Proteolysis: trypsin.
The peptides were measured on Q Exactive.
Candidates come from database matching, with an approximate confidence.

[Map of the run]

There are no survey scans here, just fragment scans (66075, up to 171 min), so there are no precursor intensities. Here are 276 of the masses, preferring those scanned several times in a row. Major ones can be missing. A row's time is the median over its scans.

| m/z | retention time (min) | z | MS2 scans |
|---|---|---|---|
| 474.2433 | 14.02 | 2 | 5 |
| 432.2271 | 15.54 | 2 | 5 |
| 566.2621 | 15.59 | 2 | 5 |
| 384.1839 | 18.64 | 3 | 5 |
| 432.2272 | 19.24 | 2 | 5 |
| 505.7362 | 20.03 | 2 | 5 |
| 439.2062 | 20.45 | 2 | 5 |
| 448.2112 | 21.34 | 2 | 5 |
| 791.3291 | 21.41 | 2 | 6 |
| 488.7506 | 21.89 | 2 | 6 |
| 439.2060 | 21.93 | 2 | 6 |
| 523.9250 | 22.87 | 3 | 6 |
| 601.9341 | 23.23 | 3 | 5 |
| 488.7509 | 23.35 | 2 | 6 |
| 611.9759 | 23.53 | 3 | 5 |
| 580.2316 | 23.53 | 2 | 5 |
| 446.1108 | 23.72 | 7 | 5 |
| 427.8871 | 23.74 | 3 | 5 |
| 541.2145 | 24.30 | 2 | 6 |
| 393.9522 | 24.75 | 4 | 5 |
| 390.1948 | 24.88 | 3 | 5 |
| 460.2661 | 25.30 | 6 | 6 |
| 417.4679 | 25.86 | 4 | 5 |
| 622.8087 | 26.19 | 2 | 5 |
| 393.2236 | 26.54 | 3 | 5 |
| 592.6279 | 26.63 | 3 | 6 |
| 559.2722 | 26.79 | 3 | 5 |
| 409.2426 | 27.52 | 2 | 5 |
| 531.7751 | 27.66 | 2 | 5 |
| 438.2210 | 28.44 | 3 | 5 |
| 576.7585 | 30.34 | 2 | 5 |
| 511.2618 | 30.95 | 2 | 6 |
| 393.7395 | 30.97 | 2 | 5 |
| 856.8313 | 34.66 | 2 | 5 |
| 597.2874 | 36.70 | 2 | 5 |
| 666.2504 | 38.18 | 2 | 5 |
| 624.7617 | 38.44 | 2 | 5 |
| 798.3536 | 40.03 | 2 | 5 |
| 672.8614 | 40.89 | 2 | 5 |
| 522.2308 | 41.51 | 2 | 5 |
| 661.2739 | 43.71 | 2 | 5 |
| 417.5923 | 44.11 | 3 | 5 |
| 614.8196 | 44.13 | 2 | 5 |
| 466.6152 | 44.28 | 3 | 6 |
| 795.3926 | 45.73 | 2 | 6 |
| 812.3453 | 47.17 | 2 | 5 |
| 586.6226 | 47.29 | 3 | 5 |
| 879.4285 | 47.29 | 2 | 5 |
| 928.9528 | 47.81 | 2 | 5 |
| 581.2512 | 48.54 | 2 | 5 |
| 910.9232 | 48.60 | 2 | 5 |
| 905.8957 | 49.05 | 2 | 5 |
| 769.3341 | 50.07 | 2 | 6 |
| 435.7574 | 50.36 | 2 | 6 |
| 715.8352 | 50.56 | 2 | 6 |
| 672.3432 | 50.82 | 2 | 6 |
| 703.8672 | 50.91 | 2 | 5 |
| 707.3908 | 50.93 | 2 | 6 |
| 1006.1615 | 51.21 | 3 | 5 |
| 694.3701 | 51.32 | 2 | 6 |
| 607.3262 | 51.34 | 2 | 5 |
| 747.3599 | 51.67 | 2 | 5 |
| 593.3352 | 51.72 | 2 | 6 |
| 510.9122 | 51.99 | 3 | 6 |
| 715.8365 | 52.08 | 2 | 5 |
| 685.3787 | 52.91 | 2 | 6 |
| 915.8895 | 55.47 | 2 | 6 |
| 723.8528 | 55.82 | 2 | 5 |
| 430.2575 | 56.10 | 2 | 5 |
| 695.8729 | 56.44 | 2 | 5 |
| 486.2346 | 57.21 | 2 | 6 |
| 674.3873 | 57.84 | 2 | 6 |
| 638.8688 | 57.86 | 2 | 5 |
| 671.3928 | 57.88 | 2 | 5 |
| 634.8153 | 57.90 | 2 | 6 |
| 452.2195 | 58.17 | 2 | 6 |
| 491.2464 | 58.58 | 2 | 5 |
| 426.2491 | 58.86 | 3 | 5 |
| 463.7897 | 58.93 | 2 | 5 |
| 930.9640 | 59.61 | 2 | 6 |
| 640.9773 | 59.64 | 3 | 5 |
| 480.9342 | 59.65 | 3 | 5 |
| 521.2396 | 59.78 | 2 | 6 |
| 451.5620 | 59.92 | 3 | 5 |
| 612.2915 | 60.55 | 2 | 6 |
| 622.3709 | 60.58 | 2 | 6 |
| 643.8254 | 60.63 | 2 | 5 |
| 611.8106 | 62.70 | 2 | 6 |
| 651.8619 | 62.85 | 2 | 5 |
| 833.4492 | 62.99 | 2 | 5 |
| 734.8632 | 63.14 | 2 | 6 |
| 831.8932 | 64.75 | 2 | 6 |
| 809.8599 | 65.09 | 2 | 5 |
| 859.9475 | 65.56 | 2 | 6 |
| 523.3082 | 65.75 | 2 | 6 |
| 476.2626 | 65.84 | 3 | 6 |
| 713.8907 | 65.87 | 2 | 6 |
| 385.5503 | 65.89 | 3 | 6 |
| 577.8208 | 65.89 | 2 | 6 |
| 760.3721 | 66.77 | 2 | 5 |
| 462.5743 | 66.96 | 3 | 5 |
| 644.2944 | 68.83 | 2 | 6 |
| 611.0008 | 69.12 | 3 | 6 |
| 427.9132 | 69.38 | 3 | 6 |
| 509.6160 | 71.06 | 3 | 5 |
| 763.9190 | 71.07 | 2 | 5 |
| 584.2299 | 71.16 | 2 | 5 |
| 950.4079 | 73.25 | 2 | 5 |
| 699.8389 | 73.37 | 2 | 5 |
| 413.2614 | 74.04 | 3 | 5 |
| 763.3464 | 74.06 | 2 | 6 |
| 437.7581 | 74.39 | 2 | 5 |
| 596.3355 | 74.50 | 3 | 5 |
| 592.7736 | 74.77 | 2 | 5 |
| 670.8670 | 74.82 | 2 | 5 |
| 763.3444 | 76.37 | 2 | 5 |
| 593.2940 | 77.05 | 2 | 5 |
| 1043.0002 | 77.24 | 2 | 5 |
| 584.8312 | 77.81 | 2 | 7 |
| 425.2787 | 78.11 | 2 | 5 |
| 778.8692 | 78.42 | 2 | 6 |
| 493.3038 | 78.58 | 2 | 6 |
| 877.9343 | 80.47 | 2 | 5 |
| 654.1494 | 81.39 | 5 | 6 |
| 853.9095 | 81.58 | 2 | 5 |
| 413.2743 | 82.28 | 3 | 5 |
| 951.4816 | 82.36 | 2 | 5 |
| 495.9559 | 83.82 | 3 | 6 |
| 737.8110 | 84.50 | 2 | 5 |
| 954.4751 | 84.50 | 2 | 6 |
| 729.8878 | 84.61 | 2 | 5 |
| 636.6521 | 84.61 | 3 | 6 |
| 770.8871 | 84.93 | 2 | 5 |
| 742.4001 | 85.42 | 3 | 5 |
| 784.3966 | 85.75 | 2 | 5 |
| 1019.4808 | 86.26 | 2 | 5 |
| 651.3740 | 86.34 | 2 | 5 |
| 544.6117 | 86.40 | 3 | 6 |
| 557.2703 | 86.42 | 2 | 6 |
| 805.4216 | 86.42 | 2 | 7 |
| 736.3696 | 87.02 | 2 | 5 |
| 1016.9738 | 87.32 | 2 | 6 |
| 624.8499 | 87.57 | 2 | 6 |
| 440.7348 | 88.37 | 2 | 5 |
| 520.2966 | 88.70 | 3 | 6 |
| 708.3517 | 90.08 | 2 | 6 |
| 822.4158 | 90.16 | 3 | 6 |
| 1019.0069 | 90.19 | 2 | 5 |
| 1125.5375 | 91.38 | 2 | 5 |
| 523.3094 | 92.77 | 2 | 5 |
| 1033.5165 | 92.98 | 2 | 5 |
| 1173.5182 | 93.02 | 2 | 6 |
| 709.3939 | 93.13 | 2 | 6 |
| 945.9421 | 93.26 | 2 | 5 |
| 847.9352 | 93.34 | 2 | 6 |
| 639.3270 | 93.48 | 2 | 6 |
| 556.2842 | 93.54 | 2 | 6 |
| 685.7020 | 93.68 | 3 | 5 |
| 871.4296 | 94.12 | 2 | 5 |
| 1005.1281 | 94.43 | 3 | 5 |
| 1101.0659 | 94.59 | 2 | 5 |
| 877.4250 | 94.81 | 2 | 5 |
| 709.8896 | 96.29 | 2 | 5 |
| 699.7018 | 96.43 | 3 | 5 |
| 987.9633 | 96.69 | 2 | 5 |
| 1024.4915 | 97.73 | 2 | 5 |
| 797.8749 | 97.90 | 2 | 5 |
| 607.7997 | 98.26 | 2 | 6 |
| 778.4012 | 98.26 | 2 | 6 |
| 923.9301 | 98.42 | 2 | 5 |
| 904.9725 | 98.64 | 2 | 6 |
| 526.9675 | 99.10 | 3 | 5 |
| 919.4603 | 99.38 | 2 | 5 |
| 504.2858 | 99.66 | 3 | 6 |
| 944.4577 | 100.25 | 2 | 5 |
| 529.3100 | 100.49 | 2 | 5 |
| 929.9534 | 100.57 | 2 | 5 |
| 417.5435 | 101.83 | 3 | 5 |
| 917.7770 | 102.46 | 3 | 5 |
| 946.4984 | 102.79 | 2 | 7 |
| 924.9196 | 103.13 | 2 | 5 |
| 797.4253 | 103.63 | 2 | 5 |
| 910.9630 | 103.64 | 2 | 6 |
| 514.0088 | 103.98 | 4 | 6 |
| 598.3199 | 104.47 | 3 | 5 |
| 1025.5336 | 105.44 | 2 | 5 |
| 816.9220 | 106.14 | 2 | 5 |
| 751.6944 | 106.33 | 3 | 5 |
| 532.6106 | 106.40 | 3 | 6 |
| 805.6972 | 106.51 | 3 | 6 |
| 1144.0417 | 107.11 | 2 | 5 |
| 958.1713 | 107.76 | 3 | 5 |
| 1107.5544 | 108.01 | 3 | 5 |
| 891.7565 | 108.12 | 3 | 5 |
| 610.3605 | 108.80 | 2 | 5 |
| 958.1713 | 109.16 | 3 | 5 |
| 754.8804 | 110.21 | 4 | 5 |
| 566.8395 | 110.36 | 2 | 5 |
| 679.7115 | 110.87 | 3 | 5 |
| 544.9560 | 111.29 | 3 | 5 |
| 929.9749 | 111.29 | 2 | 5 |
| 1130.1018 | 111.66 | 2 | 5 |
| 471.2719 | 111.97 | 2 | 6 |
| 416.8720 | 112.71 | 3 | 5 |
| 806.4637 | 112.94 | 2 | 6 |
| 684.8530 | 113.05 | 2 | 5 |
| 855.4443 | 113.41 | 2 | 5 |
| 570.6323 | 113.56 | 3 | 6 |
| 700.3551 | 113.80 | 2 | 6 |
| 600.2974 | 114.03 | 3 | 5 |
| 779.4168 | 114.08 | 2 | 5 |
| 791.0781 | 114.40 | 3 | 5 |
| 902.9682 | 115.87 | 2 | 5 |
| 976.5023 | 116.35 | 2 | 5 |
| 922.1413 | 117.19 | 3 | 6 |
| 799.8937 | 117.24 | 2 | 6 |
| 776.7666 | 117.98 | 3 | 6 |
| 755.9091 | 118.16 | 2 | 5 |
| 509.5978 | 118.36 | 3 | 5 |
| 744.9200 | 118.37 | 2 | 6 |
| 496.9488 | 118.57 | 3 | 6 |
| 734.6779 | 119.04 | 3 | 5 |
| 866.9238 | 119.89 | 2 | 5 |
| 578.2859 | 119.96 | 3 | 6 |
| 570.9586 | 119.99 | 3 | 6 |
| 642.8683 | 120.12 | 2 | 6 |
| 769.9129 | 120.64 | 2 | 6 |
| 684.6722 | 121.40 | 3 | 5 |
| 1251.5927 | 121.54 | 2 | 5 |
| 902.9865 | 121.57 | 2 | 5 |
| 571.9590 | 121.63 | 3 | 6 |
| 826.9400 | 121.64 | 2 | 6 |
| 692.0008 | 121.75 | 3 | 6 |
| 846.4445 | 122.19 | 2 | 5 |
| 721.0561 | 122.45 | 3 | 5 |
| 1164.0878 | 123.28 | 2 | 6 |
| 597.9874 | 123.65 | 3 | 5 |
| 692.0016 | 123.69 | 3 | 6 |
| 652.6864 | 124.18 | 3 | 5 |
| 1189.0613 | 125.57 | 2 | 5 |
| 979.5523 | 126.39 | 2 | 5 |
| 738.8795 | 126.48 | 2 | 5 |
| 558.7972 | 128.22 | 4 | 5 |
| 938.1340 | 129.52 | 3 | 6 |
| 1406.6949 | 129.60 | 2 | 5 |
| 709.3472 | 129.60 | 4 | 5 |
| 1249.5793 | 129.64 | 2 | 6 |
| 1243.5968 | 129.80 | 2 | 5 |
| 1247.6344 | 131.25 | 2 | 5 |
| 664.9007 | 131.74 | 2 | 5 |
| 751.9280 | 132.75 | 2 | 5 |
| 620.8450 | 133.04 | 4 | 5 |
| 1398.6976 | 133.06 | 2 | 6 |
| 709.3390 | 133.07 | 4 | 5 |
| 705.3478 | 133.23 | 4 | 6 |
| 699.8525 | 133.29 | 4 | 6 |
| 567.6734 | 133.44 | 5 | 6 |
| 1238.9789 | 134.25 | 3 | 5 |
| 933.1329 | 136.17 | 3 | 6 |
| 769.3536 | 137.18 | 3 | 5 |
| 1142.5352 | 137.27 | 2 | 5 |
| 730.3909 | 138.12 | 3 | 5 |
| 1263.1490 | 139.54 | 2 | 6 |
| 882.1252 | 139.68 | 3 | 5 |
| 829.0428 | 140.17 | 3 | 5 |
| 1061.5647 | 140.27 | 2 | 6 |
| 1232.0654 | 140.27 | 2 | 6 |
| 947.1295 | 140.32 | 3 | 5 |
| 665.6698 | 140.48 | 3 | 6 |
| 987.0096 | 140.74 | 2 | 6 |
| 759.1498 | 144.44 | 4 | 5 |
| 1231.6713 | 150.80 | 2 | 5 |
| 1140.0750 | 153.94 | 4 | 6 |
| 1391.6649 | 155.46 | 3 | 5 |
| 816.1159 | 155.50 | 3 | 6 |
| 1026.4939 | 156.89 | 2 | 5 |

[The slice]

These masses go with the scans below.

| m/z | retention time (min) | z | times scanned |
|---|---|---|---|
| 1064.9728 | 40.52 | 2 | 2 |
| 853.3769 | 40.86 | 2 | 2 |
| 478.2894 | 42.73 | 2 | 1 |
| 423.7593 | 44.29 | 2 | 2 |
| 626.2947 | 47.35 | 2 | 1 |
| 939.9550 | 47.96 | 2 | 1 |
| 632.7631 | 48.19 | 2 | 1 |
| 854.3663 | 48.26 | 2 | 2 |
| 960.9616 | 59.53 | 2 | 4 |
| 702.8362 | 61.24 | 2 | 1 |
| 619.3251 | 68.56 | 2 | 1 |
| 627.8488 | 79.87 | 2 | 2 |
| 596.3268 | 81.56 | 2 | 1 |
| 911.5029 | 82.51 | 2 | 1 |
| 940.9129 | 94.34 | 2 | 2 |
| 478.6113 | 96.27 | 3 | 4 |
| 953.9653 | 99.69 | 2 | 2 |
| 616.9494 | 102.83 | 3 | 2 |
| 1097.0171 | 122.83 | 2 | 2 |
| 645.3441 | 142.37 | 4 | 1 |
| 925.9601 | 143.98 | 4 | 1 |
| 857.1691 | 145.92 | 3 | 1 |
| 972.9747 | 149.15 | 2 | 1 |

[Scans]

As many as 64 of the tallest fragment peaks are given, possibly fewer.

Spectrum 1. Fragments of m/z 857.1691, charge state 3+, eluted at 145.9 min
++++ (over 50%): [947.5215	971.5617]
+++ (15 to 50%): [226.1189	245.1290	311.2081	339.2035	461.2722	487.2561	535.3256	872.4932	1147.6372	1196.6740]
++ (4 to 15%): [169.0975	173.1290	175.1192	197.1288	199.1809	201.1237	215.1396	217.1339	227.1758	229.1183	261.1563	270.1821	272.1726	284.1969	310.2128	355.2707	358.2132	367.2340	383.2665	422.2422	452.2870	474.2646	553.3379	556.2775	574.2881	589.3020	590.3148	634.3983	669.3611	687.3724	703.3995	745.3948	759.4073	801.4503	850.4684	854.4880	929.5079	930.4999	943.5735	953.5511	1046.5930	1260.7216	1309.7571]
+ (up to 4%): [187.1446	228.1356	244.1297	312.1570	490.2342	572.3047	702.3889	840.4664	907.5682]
Best match: LLGVLSM(ox)AAVPAGLITVPFIESINK
Assignment confidence: 99%
Annotation: 261.1563 y2, 461.2722 y4, 590.3148 y5, 703.3995 y6, 850.4684 y7, 947.5215 y8, 474.2646 y8^2+, 1046.5930 y9, 1147.6372 y10, 1260.7216 y11, 227.1758 b2, 284.1969 b3, 383.2665 b4, 801.4503 b8, 872.4932 b9, 971.5617 b10, 1196.6740 b13, 1309.7571 b14, 244.1297 y2-NH3, 572.3047 y5-H2O, 929.5079 y8-H2O, 930.4999 y8-NH3, 854.4880 b9-H2O, 907.5682 b10-CH4SO, 953.5511 b10-H2O, 199.1809 a2, 355.2707 a4, 169.0975 internal-PA, 173.1290 internal-LS-CO, 187.1446 internal-IT-CO, 197.1288 internal-VP, 201.1237 internal-LS, 215.1396 internal-IT, 217.1339 internal-PF-CO, 226.1189 internal-PAG, 228.1356 internal-IN, 245.1290 internal-PF, 270.1821 internal-LGV, 339.2035 internal-AAVP, 358.2132 internal-PFI, 452.2870 internal-PAGLI, 487.2561 internal-PFIE, 553.3379 internal-PAGLIT, 574.2881 internal-PFIES, 687.3724 internal-PFIESI

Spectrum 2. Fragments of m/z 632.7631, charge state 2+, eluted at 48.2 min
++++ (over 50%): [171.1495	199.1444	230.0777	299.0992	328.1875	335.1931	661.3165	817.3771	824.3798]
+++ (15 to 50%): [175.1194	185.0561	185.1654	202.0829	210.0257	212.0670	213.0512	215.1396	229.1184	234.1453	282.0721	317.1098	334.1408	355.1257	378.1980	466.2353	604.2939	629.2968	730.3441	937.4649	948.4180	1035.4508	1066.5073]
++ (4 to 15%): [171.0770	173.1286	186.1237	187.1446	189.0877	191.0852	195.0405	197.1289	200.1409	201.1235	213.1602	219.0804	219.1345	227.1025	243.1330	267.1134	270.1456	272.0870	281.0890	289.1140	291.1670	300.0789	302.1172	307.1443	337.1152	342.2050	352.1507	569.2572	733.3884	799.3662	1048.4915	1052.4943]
Best match: DNSMSTYMTSK
Assignment confidence: 99%
Annotation: 234.1453 y2, 335.1931 y3, 466.2353 y4, 629.2968 y5, 730.3441 y6, 817.3771 y7, 948.4180 y8, 1035.4508 y9, 230.0777 b2, 317.1098 b3, 799.3662 y7-H2O, 212.0670 b2-H2O, 213.0512 b2-NH3, 299.0992 b3-H2O, 202.0829 a2, 289.1140 a3, 334.1408 internal-STY-H2O, 352.1507 internal-STY

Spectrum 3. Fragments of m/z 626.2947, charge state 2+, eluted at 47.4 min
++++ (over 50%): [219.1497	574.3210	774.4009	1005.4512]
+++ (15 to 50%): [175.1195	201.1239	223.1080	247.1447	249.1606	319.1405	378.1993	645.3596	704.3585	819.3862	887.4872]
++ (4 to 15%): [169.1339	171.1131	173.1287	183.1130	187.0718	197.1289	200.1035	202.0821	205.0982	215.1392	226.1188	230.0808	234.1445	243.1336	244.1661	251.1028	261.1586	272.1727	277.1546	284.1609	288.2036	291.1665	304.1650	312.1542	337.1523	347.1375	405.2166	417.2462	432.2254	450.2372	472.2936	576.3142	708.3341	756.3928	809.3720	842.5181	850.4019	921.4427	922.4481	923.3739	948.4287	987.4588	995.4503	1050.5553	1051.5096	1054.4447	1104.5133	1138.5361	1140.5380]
Best match: FVGEDGTEIER
Assignment confidence: 99%
Annotation: 175.1195 y1, 417.2462 y3, 704.3585 y6, 819.3862 y7, 1005.4512 y9, 1104.5133 y10, 247.1447 b2, 304.1650 b3, 948.4287 b9, 219.1497 a2

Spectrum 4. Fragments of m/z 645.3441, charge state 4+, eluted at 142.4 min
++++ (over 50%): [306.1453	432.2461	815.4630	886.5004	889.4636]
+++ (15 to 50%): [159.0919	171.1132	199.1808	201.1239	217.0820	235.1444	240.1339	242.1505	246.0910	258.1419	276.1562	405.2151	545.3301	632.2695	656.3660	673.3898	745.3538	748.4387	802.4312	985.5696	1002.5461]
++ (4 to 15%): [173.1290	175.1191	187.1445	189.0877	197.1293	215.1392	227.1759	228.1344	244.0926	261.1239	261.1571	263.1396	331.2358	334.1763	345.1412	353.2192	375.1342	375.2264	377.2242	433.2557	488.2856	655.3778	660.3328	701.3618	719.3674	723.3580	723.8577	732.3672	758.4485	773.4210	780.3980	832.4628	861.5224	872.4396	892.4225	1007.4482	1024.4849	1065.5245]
Best match: MNEKEIFDKVQTIISEQLGVEK
Assignment confidence: 99%
Annotation: 276.1562 y2, 375.2264 y3, 432.2461 y4, 545.3301 y5, 673.3898 y6, 802.4312 y7, 889.4636 y8, 1002.5461 y9, 246.0910 b2, 375.1342 b3, 632.2695 b5, 745.3538 b6, 892.4225 b7, 1007.4482 b8, 732.3672 b12^2+, 258.1419 y2-H2O, 655.3778 y6-H2O, 656.3660 y6-NH3, 872.4396 y8-NH3, 723.3580 b12-H2O^2+, 723.8577 b12-NH3^2+, 780.3980 b13-NH3^2+, 171.1132 internal-LG, 173.1290 internal-IS-CO, 187.1445 internal-TI-CO, 189.0877 internal-SE-CO, 197.1293 internal-TI-H2O, 199.1808 internal-II-CO, 201.1239 internal-IS, 215.1392 internal-TI, 217.0820 internal-SE, 227.1759 internal-II, 228.1344 internal-VQ, 242.1505 internal-QL, 244.0926 internal-NE, 345.1412 internal-SEQ

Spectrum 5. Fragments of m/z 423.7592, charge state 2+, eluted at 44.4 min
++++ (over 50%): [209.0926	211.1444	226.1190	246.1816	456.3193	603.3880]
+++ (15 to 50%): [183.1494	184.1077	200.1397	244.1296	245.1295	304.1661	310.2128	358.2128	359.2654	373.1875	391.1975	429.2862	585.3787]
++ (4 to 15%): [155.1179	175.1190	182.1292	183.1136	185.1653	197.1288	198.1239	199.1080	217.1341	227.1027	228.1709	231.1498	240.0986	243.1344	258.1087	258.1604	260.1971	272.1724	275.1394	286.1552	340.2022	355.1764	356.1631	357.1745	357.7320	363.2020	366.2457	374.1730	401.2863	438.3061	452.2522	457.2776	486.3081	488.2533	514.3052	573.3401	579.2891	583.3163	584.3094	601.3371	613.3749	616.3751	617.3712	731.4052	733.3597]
Best match: DKFPLVK
Assignment confidence: 99%
Annotation: 246.1816 y2, 359.2654 y3, 456.3193 y4, 603.3880 y5, 366.2457 y6^2+, 244.1296 b2, 391.1975 b3, 488.2533 b4, 601.3371 b5, 228.1709 y2-H2O, 438.3061 y4-H2O, 357.7320 y6-NH3^2+, 226.1190 b2-H2O, 227.1027 b2-NH3, 373.1875 b3-H2O, 374.1730 b3-NH3, 584.3094 b5-NH3, 363.2020 a3, 573.3401 a5, 183.1494 internal-PL-CO, 211.1444 internal-PL, 217.1341 internal-FP-CO, 245.1295 internal-FP, 310.2128 internal-PLV, 358.2128 internal-FPL, 486.3081 internal-KFPL

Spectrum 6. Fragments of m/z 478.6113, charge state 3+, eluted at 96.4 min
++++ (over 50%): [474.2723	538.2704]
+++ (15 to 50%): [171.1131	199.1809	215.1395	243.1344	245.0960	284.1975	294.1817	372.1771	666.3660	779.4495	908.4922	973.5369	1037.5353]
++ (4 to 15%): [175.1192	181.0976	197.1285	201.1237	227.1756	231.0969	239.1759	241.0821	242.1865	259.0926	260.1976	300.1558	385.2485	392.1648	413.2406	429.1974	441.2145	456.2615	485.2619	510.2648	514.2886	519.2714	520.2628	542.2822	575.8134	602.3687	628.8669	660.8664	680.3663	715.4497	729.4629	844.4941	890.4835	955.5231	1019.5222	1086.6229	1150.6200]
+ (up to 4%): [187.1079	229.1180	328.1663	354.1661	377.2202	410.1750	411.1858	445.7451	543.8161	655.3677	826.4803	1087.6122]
Best match: not identified

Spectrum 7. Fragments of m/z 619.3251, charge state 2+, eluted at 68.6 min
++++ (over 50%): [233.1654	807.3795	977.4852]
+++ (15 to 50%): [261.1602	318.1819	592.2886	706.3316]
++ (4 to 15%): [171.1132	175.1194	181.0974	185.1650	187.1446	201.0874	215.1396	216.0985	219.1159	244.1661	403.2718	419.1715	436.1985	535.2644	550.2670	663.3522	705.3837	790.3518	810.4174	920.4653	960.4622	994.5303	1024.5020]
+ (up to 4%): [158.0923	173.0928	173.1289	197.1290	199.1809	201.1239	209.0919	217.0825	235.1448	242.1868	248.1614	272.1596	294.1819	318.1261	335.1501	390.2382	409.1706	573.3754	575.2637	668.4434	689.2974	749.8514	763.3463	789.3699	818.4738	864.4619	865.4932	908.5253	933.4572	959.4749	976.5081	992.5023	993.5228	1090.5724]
Best match: FIGITNGVTC(cam)R
Assignment confidence: 99%
Annotation: 175.1194 y1, 335.1501 y2, 436.1985 y3, 535.2644 y4, 592.2886 y5, 706.3316 y6, 807.3795 y7, 920.4653 y8, 977.4852 y9, 1090.5724 y10, 261.1602 b2, 318.1819 b3, 158.0923 y1-NH3, 318.1261 y2-NH3, 419.1715 y3-NH3, 575.2637 y5-NH3, 789.3699 y7-H2O, 790.3518 y7-NH3, 959.4749 y9-H2O, 960.4622 y9-NH3, 233.1654 a2, 171.1132 internal-IG, 173.1289 internal-VT-CO, 187.1446 internal-IT-CO, 197.1290 internal-IT-H2O, 201.1239 internal-VT, 215.1396 internal-IT, 216.0985 internal-TN, 272.1596 internal-GIT

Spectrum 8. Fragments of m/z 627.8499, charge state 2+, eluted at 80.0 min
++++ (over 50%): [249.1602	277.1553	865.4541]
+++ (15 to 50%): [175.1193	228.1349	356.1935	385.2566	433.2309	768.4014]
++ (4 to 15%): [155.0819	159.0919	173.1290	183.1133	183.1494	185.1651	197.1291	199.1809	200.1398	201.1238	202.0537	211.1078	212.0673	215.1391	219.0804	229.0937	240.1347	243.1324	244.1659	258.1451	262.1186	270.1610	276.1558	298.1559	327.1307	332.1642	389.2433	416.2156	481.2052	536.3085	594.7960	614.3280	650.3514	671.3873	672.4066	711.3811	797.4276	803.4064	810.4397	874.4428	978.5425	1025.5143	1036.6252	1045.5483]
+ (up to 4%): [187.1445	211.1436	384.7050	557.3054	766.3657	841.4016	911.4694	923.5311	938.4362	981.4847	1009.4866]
Best match: YILPGPGGDPIR
Assignment confidence: 99%
Annotation: 175.1193 y1, 385.2566 y3, 557.3054 y5, 614.3280 y6, 711.3811 y7, 356.1935 y7^2+, 768.4014 y8, 384.7050 y8^2+, 865.4541 y9, 433.2309 y9^2+, 978.5425 y10, 277.1553 b2, 249.1602 a2, 155.0819 internal-PG, 183.1494 internal-LP-CO, 211.1436 internal-LP, 327.1307 internal-PGGD, 481.2052 internal-PGPGGD

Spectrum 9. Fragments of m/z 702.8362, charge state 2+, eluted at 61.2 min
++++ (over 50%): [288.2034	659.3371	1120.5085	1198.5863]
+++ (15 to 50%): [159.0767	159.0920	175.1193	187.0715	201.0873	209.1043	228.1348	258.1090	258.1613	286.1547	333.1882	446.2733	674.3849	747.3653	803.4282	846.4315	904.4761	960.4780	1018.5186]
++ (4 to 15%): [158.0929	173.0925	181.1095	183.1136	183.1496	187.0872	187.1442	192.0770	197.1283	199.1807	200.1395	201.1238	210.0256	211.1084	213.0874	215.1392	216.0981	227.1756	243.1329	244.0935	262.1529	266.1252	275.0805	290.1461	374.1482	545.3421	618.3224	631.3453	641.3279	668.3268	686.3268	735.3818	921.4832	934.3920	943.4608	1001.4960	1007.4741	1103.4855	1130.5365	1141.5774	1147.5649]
Best match: no peptide assigned

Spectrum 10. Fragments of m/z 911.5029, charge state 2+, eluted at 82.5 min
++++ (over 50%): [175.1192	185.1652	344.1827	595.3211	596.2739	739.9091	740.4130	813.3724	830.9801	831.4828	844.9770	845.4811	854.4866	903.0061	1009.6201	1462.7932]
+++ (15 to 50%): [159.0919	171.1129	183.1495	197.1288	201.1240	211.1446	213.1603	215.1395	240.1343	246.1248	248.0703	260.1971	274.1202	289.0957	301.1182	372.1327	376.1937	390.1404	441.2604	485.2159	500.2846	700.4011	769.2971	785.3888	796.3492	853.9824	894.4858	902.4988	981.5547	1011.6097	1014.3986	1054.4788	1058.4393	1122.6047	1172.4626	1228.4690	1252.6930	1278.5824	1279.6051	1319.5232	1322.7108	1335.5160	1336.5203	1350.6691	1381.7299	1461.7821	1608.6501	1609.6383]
Best match: GINRENEPVLSLRPID
Assignment confidence: 99%
Annotation: 344.1827 y3, 500.2846 y4, 700.4011 y6, 1252.6930 y11, 1381.7299 y12, 171.1129 b2, 441.2604 b4, 1122.6047 b10, 1322.7108 b12, 739.9091 b13^2+, 844.9770 b15^2+, 1461.7821 b13-NH3, 902.4988 precursor-H2O^2+, 740.4130 b13^2+ M+1, 845.4811 b15^2+ M+1, 903.0061 precursor-H2O^2+ M+1, 1462.7932 b13-NH3 M+1

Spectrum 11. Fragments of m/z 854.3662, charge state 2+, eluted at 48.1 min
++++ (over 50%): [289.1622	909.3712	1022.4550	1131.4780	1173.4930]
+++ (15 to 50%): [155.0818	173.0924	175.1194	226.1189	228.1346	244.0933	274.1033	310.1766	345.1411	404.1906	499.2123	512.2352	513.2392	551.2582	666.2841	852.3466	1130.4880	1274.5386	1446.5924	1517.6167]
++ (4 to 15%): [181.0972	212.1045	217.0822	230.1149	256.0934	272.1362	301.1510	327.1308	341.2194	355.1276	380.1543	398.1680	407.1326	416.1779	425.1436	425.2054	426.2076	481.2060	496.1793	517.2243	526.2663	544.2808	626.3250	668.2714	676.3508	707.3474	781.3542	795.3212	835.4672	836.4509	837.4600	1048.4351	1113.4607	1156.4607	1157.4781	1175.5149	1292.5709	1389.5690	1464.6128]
Best match: ATSGDTH(ox)LGGEDFDNR
Assignment confidence: 90%
Annotation: 175.1194 y1, 289.1622 y2, 404.1906 y3, 551.2582 y4, 666.2841 y5, 795.3212 y6, 852.3466 y7, 909.3712 y8, 1022.4550 y9, 1175.5149 y10, 173.0924 b2, 1157.4781 b12, 272.1362 y2-NH3, 1517.6167 y14-H2O, 155.0818 b2-H2O, 668.2714 b7-H2O, 781.3542 b8-H2O, 217.0822 internal-DT, 228.1346 internal-LGG, 244.0933 internal-GGE, 256.0934 internal-GDT-H2O, 274.1033 internal-GDT

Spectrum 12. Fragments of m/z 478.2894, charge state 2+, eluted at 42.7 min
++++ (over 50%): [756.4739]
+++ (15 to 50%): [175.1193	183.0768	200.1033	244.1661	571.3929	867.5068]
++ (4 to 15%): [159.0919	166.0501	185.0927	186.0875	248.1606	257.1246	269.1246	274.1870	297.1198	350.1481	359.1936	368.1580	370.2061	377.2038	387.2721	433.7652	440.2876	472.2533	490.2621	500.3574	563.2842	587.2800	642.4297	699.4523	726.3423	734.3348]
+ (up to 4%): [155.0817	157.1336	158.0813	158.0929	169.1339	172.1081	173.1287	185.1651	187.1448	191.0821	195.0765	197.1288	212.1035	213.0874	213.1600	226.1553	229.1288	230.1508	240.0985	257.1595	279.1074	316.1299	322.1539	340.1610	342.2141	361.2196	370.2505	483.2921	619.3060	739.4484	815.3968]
Best match: AQGGAAILVR
Assignment confidence: 99%
Annotation: 175.1193 y1, 274.1870 y2, 387.2721 y3, 500.3574 y4, 571.3929 y5, 642.4297 y6, 699.4523 y7, 756.4739 y8, 200.1033 b2, 257.1246 b3, 158.0929 y1-NH3, 257.1595 y2-NH3, 739.4484 y8-NH3, 867.5068 y9-NH3, 183.0768 b2-NH3, 240.0985 b3-NH3, 297.1198 b4-NH3, 368.1580 b5-NH3, 172.1081 a2, 229.1288 a3, 185.1651 internal-LV-CO, 186.0875 internal-QG, 213.1600 internal-LV

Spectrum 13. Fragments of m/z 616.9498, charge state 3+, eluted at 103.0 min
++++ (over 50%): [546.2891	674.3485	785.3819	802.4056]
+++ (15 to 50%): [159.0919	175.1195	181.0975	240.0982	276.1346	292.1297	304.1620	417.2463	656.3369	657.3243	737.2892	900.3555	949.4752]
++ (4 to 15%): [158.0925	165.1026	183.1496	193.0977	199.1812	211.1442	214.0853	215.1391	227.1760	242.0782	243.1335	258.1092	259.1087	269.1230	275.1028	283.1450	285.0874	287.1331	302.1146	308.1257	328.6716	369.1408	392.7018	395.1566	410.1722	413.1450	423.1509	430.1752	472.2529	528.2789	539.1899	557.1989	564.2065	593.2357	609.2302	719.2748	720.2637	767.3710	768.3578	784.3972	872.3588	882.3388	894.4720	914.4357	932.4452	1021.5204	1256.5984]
Best match: YQWDSGYFQQEIER
Assignment confidence: 99%
Annotation: 175.1195 y1, 304.1620 y2, 417.2463 y3, 546.2891 y4, 674.3485 y5, 802.4056 y6, 949.4752 y7, 1256.5984 y10, 292.1297 b2, 593.2357 b4, 737.2892 b6, 900.3555 b7, 158.0925 y1-NH3, 287.1331 y2-NH3, 528.2789 y4-H2O, 656.3369 y5-H2O, 657.3243 y5-NH3, 328.6716 y5-H2O^2+, 784.3972 y6-H2O, 785.3819 y6-NH3, 392.7018 y6-H2O^2+, 932.4452 y7-NH3, 275.1028 b2-NH3, 719.2748 b6-H2O, 720.2637 b6-NH3, 882.3388 b7-H2O, 872.3588 a7, 215.1391 internal-EI-CO, 240.0982 internal-QE-H2O, 243.1335 internal-EI, 258.1092 internal-QE, 276.1346 internal-FQ, 302.1146 internal-WD, 308.1257 internal-SGY, 423.1509 internal-DSGY, 430.1752 internal-QWD, 159.0919 immonium W

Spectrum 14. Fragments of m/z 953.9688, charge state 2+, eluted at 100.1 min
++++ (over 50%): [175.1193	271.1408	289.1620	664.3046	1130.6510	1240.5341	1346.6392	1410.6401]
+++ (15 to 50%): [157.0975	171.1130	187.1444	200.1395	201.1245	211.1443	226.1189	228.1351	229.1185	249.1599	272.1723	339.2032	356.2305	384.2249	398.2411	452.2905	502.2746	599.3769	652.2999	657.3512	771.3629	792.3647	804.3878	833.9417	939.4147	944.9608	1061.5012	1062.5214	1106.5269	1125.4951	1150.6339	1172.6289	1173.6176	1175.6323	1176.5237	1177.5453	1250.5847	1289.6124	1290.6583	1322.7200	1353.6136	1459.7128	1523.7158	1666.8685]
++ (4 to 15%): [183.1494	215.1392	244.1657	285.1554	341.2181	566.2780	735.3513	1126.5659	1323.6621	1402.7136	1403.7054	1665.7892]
Best match: GVNLLGIDSVM(ox)QPYDNR
Assignment confidence: 99%
Annotation: 175.1193 y1, 289.1620 y2, 664.3046 y5, 792.3647 y6, 1125.4951 y9, 1240.5341 y10, 1353.6136 y11, 1410.6401 y12, 1523.7158 y13, 157.0975 b2, 271.1408 b3, 384.2249 b4, 1061.5012 y9-CH4SO, 1176.5237 y10-CH4SO, 1289.6124 y11-CH4SO, 1346.6392 y12-CH4SO, 1459.7128 y13-CH4SO, 1323.6621 b13-NH3, 356.2305 a4, 944.9608 precursor-H2O^2+, 341.2181 internal-NLL, 398.2411 internal-NLLG

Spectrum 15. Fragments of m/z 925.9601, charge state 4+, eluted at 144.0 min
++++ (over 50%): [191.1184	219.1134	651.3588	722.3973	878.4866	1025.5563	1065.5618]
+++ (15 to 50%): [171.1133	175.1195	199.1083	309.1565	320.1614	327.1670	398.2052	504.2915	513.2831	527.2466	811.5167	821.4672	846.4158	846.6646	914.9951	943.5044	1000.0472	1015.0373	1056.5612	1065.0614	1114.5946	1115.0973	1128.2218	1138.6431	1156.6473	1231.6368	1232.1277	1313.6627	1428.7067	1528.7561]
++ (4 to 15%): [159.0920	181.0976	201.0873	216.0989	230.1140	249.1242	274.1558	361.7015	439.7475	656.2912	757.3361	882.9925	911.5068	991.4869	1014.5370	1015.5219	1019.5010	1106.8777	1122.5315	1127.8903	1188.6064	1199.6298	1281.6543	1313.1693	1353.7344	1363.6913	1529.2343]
Best match: unknown

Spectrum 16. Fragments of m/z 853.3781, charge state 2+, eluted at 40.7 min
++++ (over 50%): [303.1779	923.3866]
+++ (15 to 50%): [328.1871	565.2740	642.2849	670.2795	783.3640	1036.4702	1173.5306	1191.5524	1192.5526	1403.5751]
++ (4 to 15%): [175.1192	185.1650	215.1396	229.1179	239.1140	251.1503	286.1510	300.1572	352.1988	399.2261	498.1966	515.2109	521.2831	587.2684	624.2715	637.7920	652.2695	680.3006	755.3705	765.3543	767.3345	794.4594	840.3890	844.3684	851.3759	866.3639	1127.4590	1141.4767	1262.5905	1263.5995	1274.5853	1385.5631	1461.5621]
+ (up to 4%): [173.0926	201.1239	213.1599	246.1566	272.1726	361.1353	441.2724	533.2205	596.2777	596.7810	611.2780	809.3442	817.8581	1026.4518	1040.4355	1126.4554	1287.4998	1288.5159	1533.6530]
Best match: ATSGDTHLGGEDFDNR(me)
Assignment confidence: 50%
Other contenders: something else 50%
Annotation: 303.1779 y2, 565.2740 y4, 680.3006 y5, 809.3442 y6, 866.3639 y7, 923.3866 y8, 1036.4702 y9, 1173.5306 y10, 587.2684 y10^2+, 1274.5853 y11, 637.7920 y11^2+, 1533.6530 y14, 767.3345 y14^2+, 817.8581 y15^2+, 173.0926 b2, 533.2205 b6, 670.2795 b7, 783.3640 b8, 840.3890 b9, 1026.4518 b11, 1141.4767 b12, 1403.5751 b14, 286.1510 y2-NH3, 515.2109 b6-H2O, 652.2695 b7-H2O, 765.3543 b8-H2O, 1385.5631 b14-H2O, 642.2849 a7, 755.3705 a8, 844.3684 precursor-H2O^2+, 239.1140 internal-TH, 251.1503 internal-HL, 352.1988 internal-THL, 361.1353 internal-TSGD

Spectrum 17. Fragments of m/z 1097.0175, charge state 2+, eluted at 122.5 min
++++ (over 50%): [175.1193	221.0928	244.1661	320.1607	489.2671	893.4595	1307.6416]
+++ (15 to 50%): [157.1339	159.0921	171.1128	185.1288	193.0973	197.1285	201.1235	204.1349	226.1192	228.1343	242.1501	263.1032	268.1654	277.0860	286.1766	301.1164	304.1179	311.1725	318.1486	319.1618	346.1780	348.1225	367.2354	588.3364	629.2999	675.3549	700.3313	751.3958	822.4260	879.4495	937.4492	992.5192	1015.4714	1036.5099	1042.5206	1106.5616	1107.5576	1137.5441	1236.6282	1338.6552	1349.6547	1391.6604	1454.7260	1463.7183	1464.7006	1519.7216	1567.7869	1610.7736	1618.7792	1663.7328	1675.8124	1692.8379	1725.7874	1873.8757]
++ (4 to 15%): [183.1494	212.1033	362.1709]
Best match: VAM(ox)EAGVGSM(ox)WYQYVGLDGK
Assignment confidence: 99%
Annotation: 204.1349 y2, 319.1618 y3, 489.2671 y5, 588.3364 y6, 751.3958 y7, 879.4495 y8, 1042.5206 y9, 171.1128 b2, 318.1486 b3, 159.0921 immonium W

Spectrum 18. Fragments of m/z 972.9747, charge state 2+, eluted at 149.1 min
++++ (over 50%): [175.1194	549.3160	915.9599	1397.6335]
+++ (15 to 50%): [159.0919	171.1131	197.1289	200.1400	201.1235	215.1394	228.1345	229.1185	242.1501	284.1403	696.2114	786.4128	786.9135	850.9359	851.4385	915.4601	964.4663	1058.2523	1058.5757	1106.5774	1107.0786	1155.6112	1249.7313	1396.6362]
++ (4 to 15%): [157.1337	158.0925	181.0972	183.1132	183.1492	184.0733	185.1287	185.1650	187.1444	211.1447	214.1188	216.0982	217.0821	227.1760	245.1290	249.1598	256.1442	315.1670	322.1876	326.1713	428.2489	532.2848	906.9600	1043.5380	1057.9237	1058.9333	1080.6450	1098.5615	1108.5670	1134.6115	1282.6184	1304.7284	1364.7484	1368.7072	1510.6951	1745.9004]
Best match: DEEGQDVLLFIDNIFR, carrying a sodium ion in place of a proton (+21.982 Da) at an undetermined site
Assignment confidence: 90%
Annotation: 175.1194 y1, 322.1876 y2, 549.3160 y4, 1249.7313 y10, 1364.7484 y11, 850.9359 y14^2+, 915.4601 y15^2+, 696.2114 b6, 1396.6362 b12, 158.0925 y1-NH3, 532.2848 y4-NH3, 217.0821 a2, 964.4663 precursor-NH3^2+, 851.4385 y14^2+ M+1, 915.9599 y15^2+ M+1, 1397.6335 b12 M+1

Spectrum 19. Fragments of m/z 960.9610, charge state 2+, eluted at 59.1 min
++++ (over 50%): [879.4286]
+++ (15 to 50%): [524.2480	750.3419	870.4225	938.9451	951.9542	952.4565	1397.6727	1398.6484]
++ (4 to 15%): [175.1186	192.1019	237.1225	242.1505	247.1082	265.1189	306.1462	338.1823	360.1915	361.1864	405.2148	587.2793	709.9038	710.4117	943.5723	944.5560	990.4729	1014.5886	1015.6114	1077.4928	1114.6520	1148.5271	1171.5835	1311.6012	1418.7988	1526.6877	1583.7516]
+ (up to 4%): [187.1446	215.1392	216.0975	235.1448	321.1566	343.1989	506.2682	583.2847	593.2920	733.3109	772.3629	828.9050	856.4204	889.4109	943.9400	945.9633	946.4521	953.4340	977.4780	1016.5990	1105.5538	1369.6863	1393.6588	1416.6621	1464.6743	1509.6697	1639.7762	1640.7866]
Best match: YTIQSYASTRPEGERY
Assignment confidence: 99%
Annotation: 338.1823 y2, 524.2480 y4, 750.3419 y6, 583.2847 y10^2+, 772.3629 y13^2+, 828.9050 y14^2+, 879.4286 y15^2+, 265.1189 b2, 593.2920 b5, 1171.5835 b10, 1397.6727 b12, 1583.7516 b14, 870.4225 b15^2+, 321.1566 y2-NH3, 733.3109 y6-NH3, 889.4109 y7-NH3, 990.4729 y8-NH3, 1077.4928 y9-NH3, 1148.5271 y10-NH3, 1311.6012 y11-NH3, 1526.6877 y13-NH3, 1639.7762 y14-NH3, 247.1082 b2-H2O, 360.1915 b3-H2O, 237.1225 a2, 1369.6863 a12, 951.9542 precursor-H2O^2+, 187.1446 internal-TI-CO, 215.1392 internal-TI, 216.0975 internal-QS, 242.1505 internal-IQ, 343.1989 internal-TIQ, 952.4565 precursor-H2O^2+ M+1, 1640.7866 y14-NH3 M+1

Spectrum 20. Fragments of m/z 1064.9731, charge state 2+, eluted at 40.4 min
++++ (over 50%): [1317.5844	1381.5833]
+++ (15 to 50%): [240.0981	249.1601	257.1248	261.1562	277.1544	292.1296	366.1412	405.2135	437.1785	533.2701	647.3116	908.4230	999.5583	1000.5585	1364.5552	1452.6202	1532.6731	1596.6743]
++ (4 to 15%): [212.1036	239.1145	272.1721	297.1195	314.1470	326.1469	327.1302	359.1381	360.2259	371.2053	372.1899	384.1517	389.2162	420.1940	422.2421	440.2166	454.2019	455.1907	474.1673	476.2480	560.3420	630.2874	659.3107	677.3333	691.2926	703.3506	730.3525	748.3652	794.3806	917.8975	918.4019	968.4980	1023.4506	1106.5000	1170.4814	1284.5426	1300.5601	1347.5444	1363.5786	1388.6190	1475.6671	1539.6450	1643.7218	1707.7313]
Best match: IYQQGSGVDPSMFSQNNEQ
Assignment confidence: 50%
Other contenders: something else 50%
Annotation: 1452.6202 y13, 1539.6450 y14, 1596.6743 y15, 277.1544 b2, 405.2135 b3, 533.2701 b4, 677.3333 b6, 659.3107 b6-H2O, 249.1601 a2

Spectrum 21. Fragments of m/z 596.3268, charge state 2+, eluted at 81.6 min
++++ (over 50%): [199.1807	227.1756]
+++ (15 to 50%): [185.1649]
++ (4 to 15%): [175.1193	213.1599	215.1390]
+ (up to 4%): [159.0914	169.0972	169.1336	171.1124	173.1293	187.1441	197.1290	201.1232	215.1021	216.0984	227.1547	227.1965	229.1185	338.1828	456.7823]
Best match: unknown

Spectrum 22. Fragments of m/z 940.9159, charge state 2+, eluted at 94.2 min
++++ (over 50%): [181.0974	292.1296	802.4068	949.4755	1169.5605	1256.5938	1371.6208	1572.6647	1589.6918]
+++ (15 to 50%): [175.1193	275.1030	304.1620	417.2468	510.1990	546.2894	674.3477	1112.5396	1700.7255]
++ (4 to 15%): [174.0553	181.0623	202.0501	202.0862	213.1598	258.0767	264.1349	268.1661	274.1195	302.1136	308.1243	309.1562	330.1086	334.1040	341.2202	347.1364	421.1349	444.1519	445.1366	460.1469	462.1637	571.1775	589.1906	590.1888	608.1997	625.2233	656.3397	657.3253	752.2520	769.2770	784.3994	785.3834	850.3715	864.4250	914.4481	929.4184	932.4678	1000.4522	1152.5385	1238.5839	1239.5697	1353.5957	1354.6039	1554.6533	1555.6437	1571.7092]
Compared with scan 13, this peptide measures about 31.99 Da heavier. The peaks in common include that scan's y1, y2, y3, y4, y5, y6, y7 and y10. Shifted by that mass: that scan's b4 to 625.2233, b6 to 769.2770.
Best match: YQW(diox)DSGYFQQEIER
Assignment confidence: 90%
Annotation: 175.1193 y1, 304.1620 y2, 417.2468 y3, 546.2894 y4, 674.3477 y5, 802.4068 y6, 949.4755 y7, 1112.5396 y8, 1169.5605 y9, 1256.5938 y10, 1371.6208 y11, 1589.6918 y12, 292.1296 b2, 510.1990 b3, 625.2233 b4, 769.2770 b6, 656.3397 y5-H2O, 657.3253 y5-NH3, 784.3994 y6-H2O, 785.3834 y6-NH3, 1152.5385 y9-NH3, 1238.5839 y10-H2O, 1239.5697 y10-NH3, 1354.6039 y11-NH3, 1572.6647 y12-NH3, 1700.7255 y13-NH3, 850.3715 y13-H2O^2+, 274.1195 b2-H2O, 275.1030 b2-NH3, 608.1997 b4-NH3, 752.2520 b6-NH3, 264.1349 a2, 308.1243 internal-SGY, 334.1040 internal-W(diox)D, 347.1364 internal-QW(diox), 421.1349 internal-W(diox)DS, 462.1637 internal-QW(diox)D

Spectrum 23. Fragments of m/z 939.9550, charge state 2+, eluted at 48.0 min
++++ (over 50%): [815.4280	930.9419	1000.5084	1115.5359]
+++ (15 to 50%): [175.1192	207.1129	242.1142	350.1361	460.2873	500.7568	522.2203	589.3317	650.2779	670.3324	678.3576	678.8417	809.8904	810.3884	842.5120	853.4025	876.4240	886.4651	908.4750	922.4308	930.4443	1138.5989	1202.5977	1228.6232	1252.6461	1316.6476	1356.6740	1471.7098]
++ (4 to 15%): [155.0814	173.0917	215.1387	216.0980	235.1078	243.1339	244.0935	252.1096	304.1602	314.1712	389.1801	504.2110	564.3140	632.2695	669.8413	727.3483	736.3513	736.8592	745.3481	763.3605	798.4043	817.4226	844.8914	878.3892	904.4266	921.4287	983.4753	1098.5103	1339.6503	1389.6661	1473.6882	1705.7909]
Best match: no reliable match

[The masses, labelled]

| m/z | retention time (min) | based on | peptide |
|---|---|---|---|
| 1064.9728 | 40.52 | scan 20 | IYQQGSGVDPSMFSQNNEQ (uncertain) |
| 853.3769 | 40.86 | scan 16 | ATSGDTHLGGEDFDNR(me) (only a guess) |
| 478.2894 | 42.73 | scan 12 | AQGGAAILVR |
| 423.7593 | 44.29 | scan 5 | DKFPLVK |
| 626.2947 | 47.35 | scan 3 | FVGEDGTEIER |
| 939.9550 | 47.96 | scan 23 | unknown |
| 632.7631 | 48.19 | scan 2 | DNSMSTYMTSK |
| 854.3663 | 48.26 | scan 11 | ATSGDTH(ox)LGGEDFDNR |
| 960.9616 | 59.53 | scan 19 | YTIQSYASTRPEGERY |
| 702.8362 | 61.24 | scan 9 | unknown |
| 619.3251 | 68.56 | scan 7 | FIGITNGVTC(cam)R |
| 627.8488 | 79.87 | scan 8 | YILPGPGGDPIR |
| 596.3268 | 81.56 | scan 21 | unknown |
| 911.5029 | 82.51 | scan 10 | GINRENEPVLSLRPID |
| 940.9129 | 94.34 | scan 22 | YQW(diox)DSGYFQQEIER |
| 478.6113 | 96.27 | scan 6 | unknown |
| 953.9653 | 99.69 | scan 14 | GVNLLGIDSVM(ox)QPYDNR |
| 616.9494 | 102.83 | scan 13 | YQWDSGYFQQEIER |
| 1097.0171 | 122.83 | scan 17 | VAM(ox)EAGVGSM(ox)WYQYVGLDGK |
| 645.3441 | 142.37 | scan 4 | MNEKEIFDKVQTIISEQLGVEK |
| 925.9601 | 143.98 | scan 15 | unknown |
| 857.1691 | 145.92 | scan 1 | LLGVLSM(ox)AAVPAGLITVPFIESINK |
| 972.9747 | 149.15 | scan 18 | DEEGQDVLLFIDNIFR with a sodium ion in place of a proton (+21.982 Da) (unlocalised) |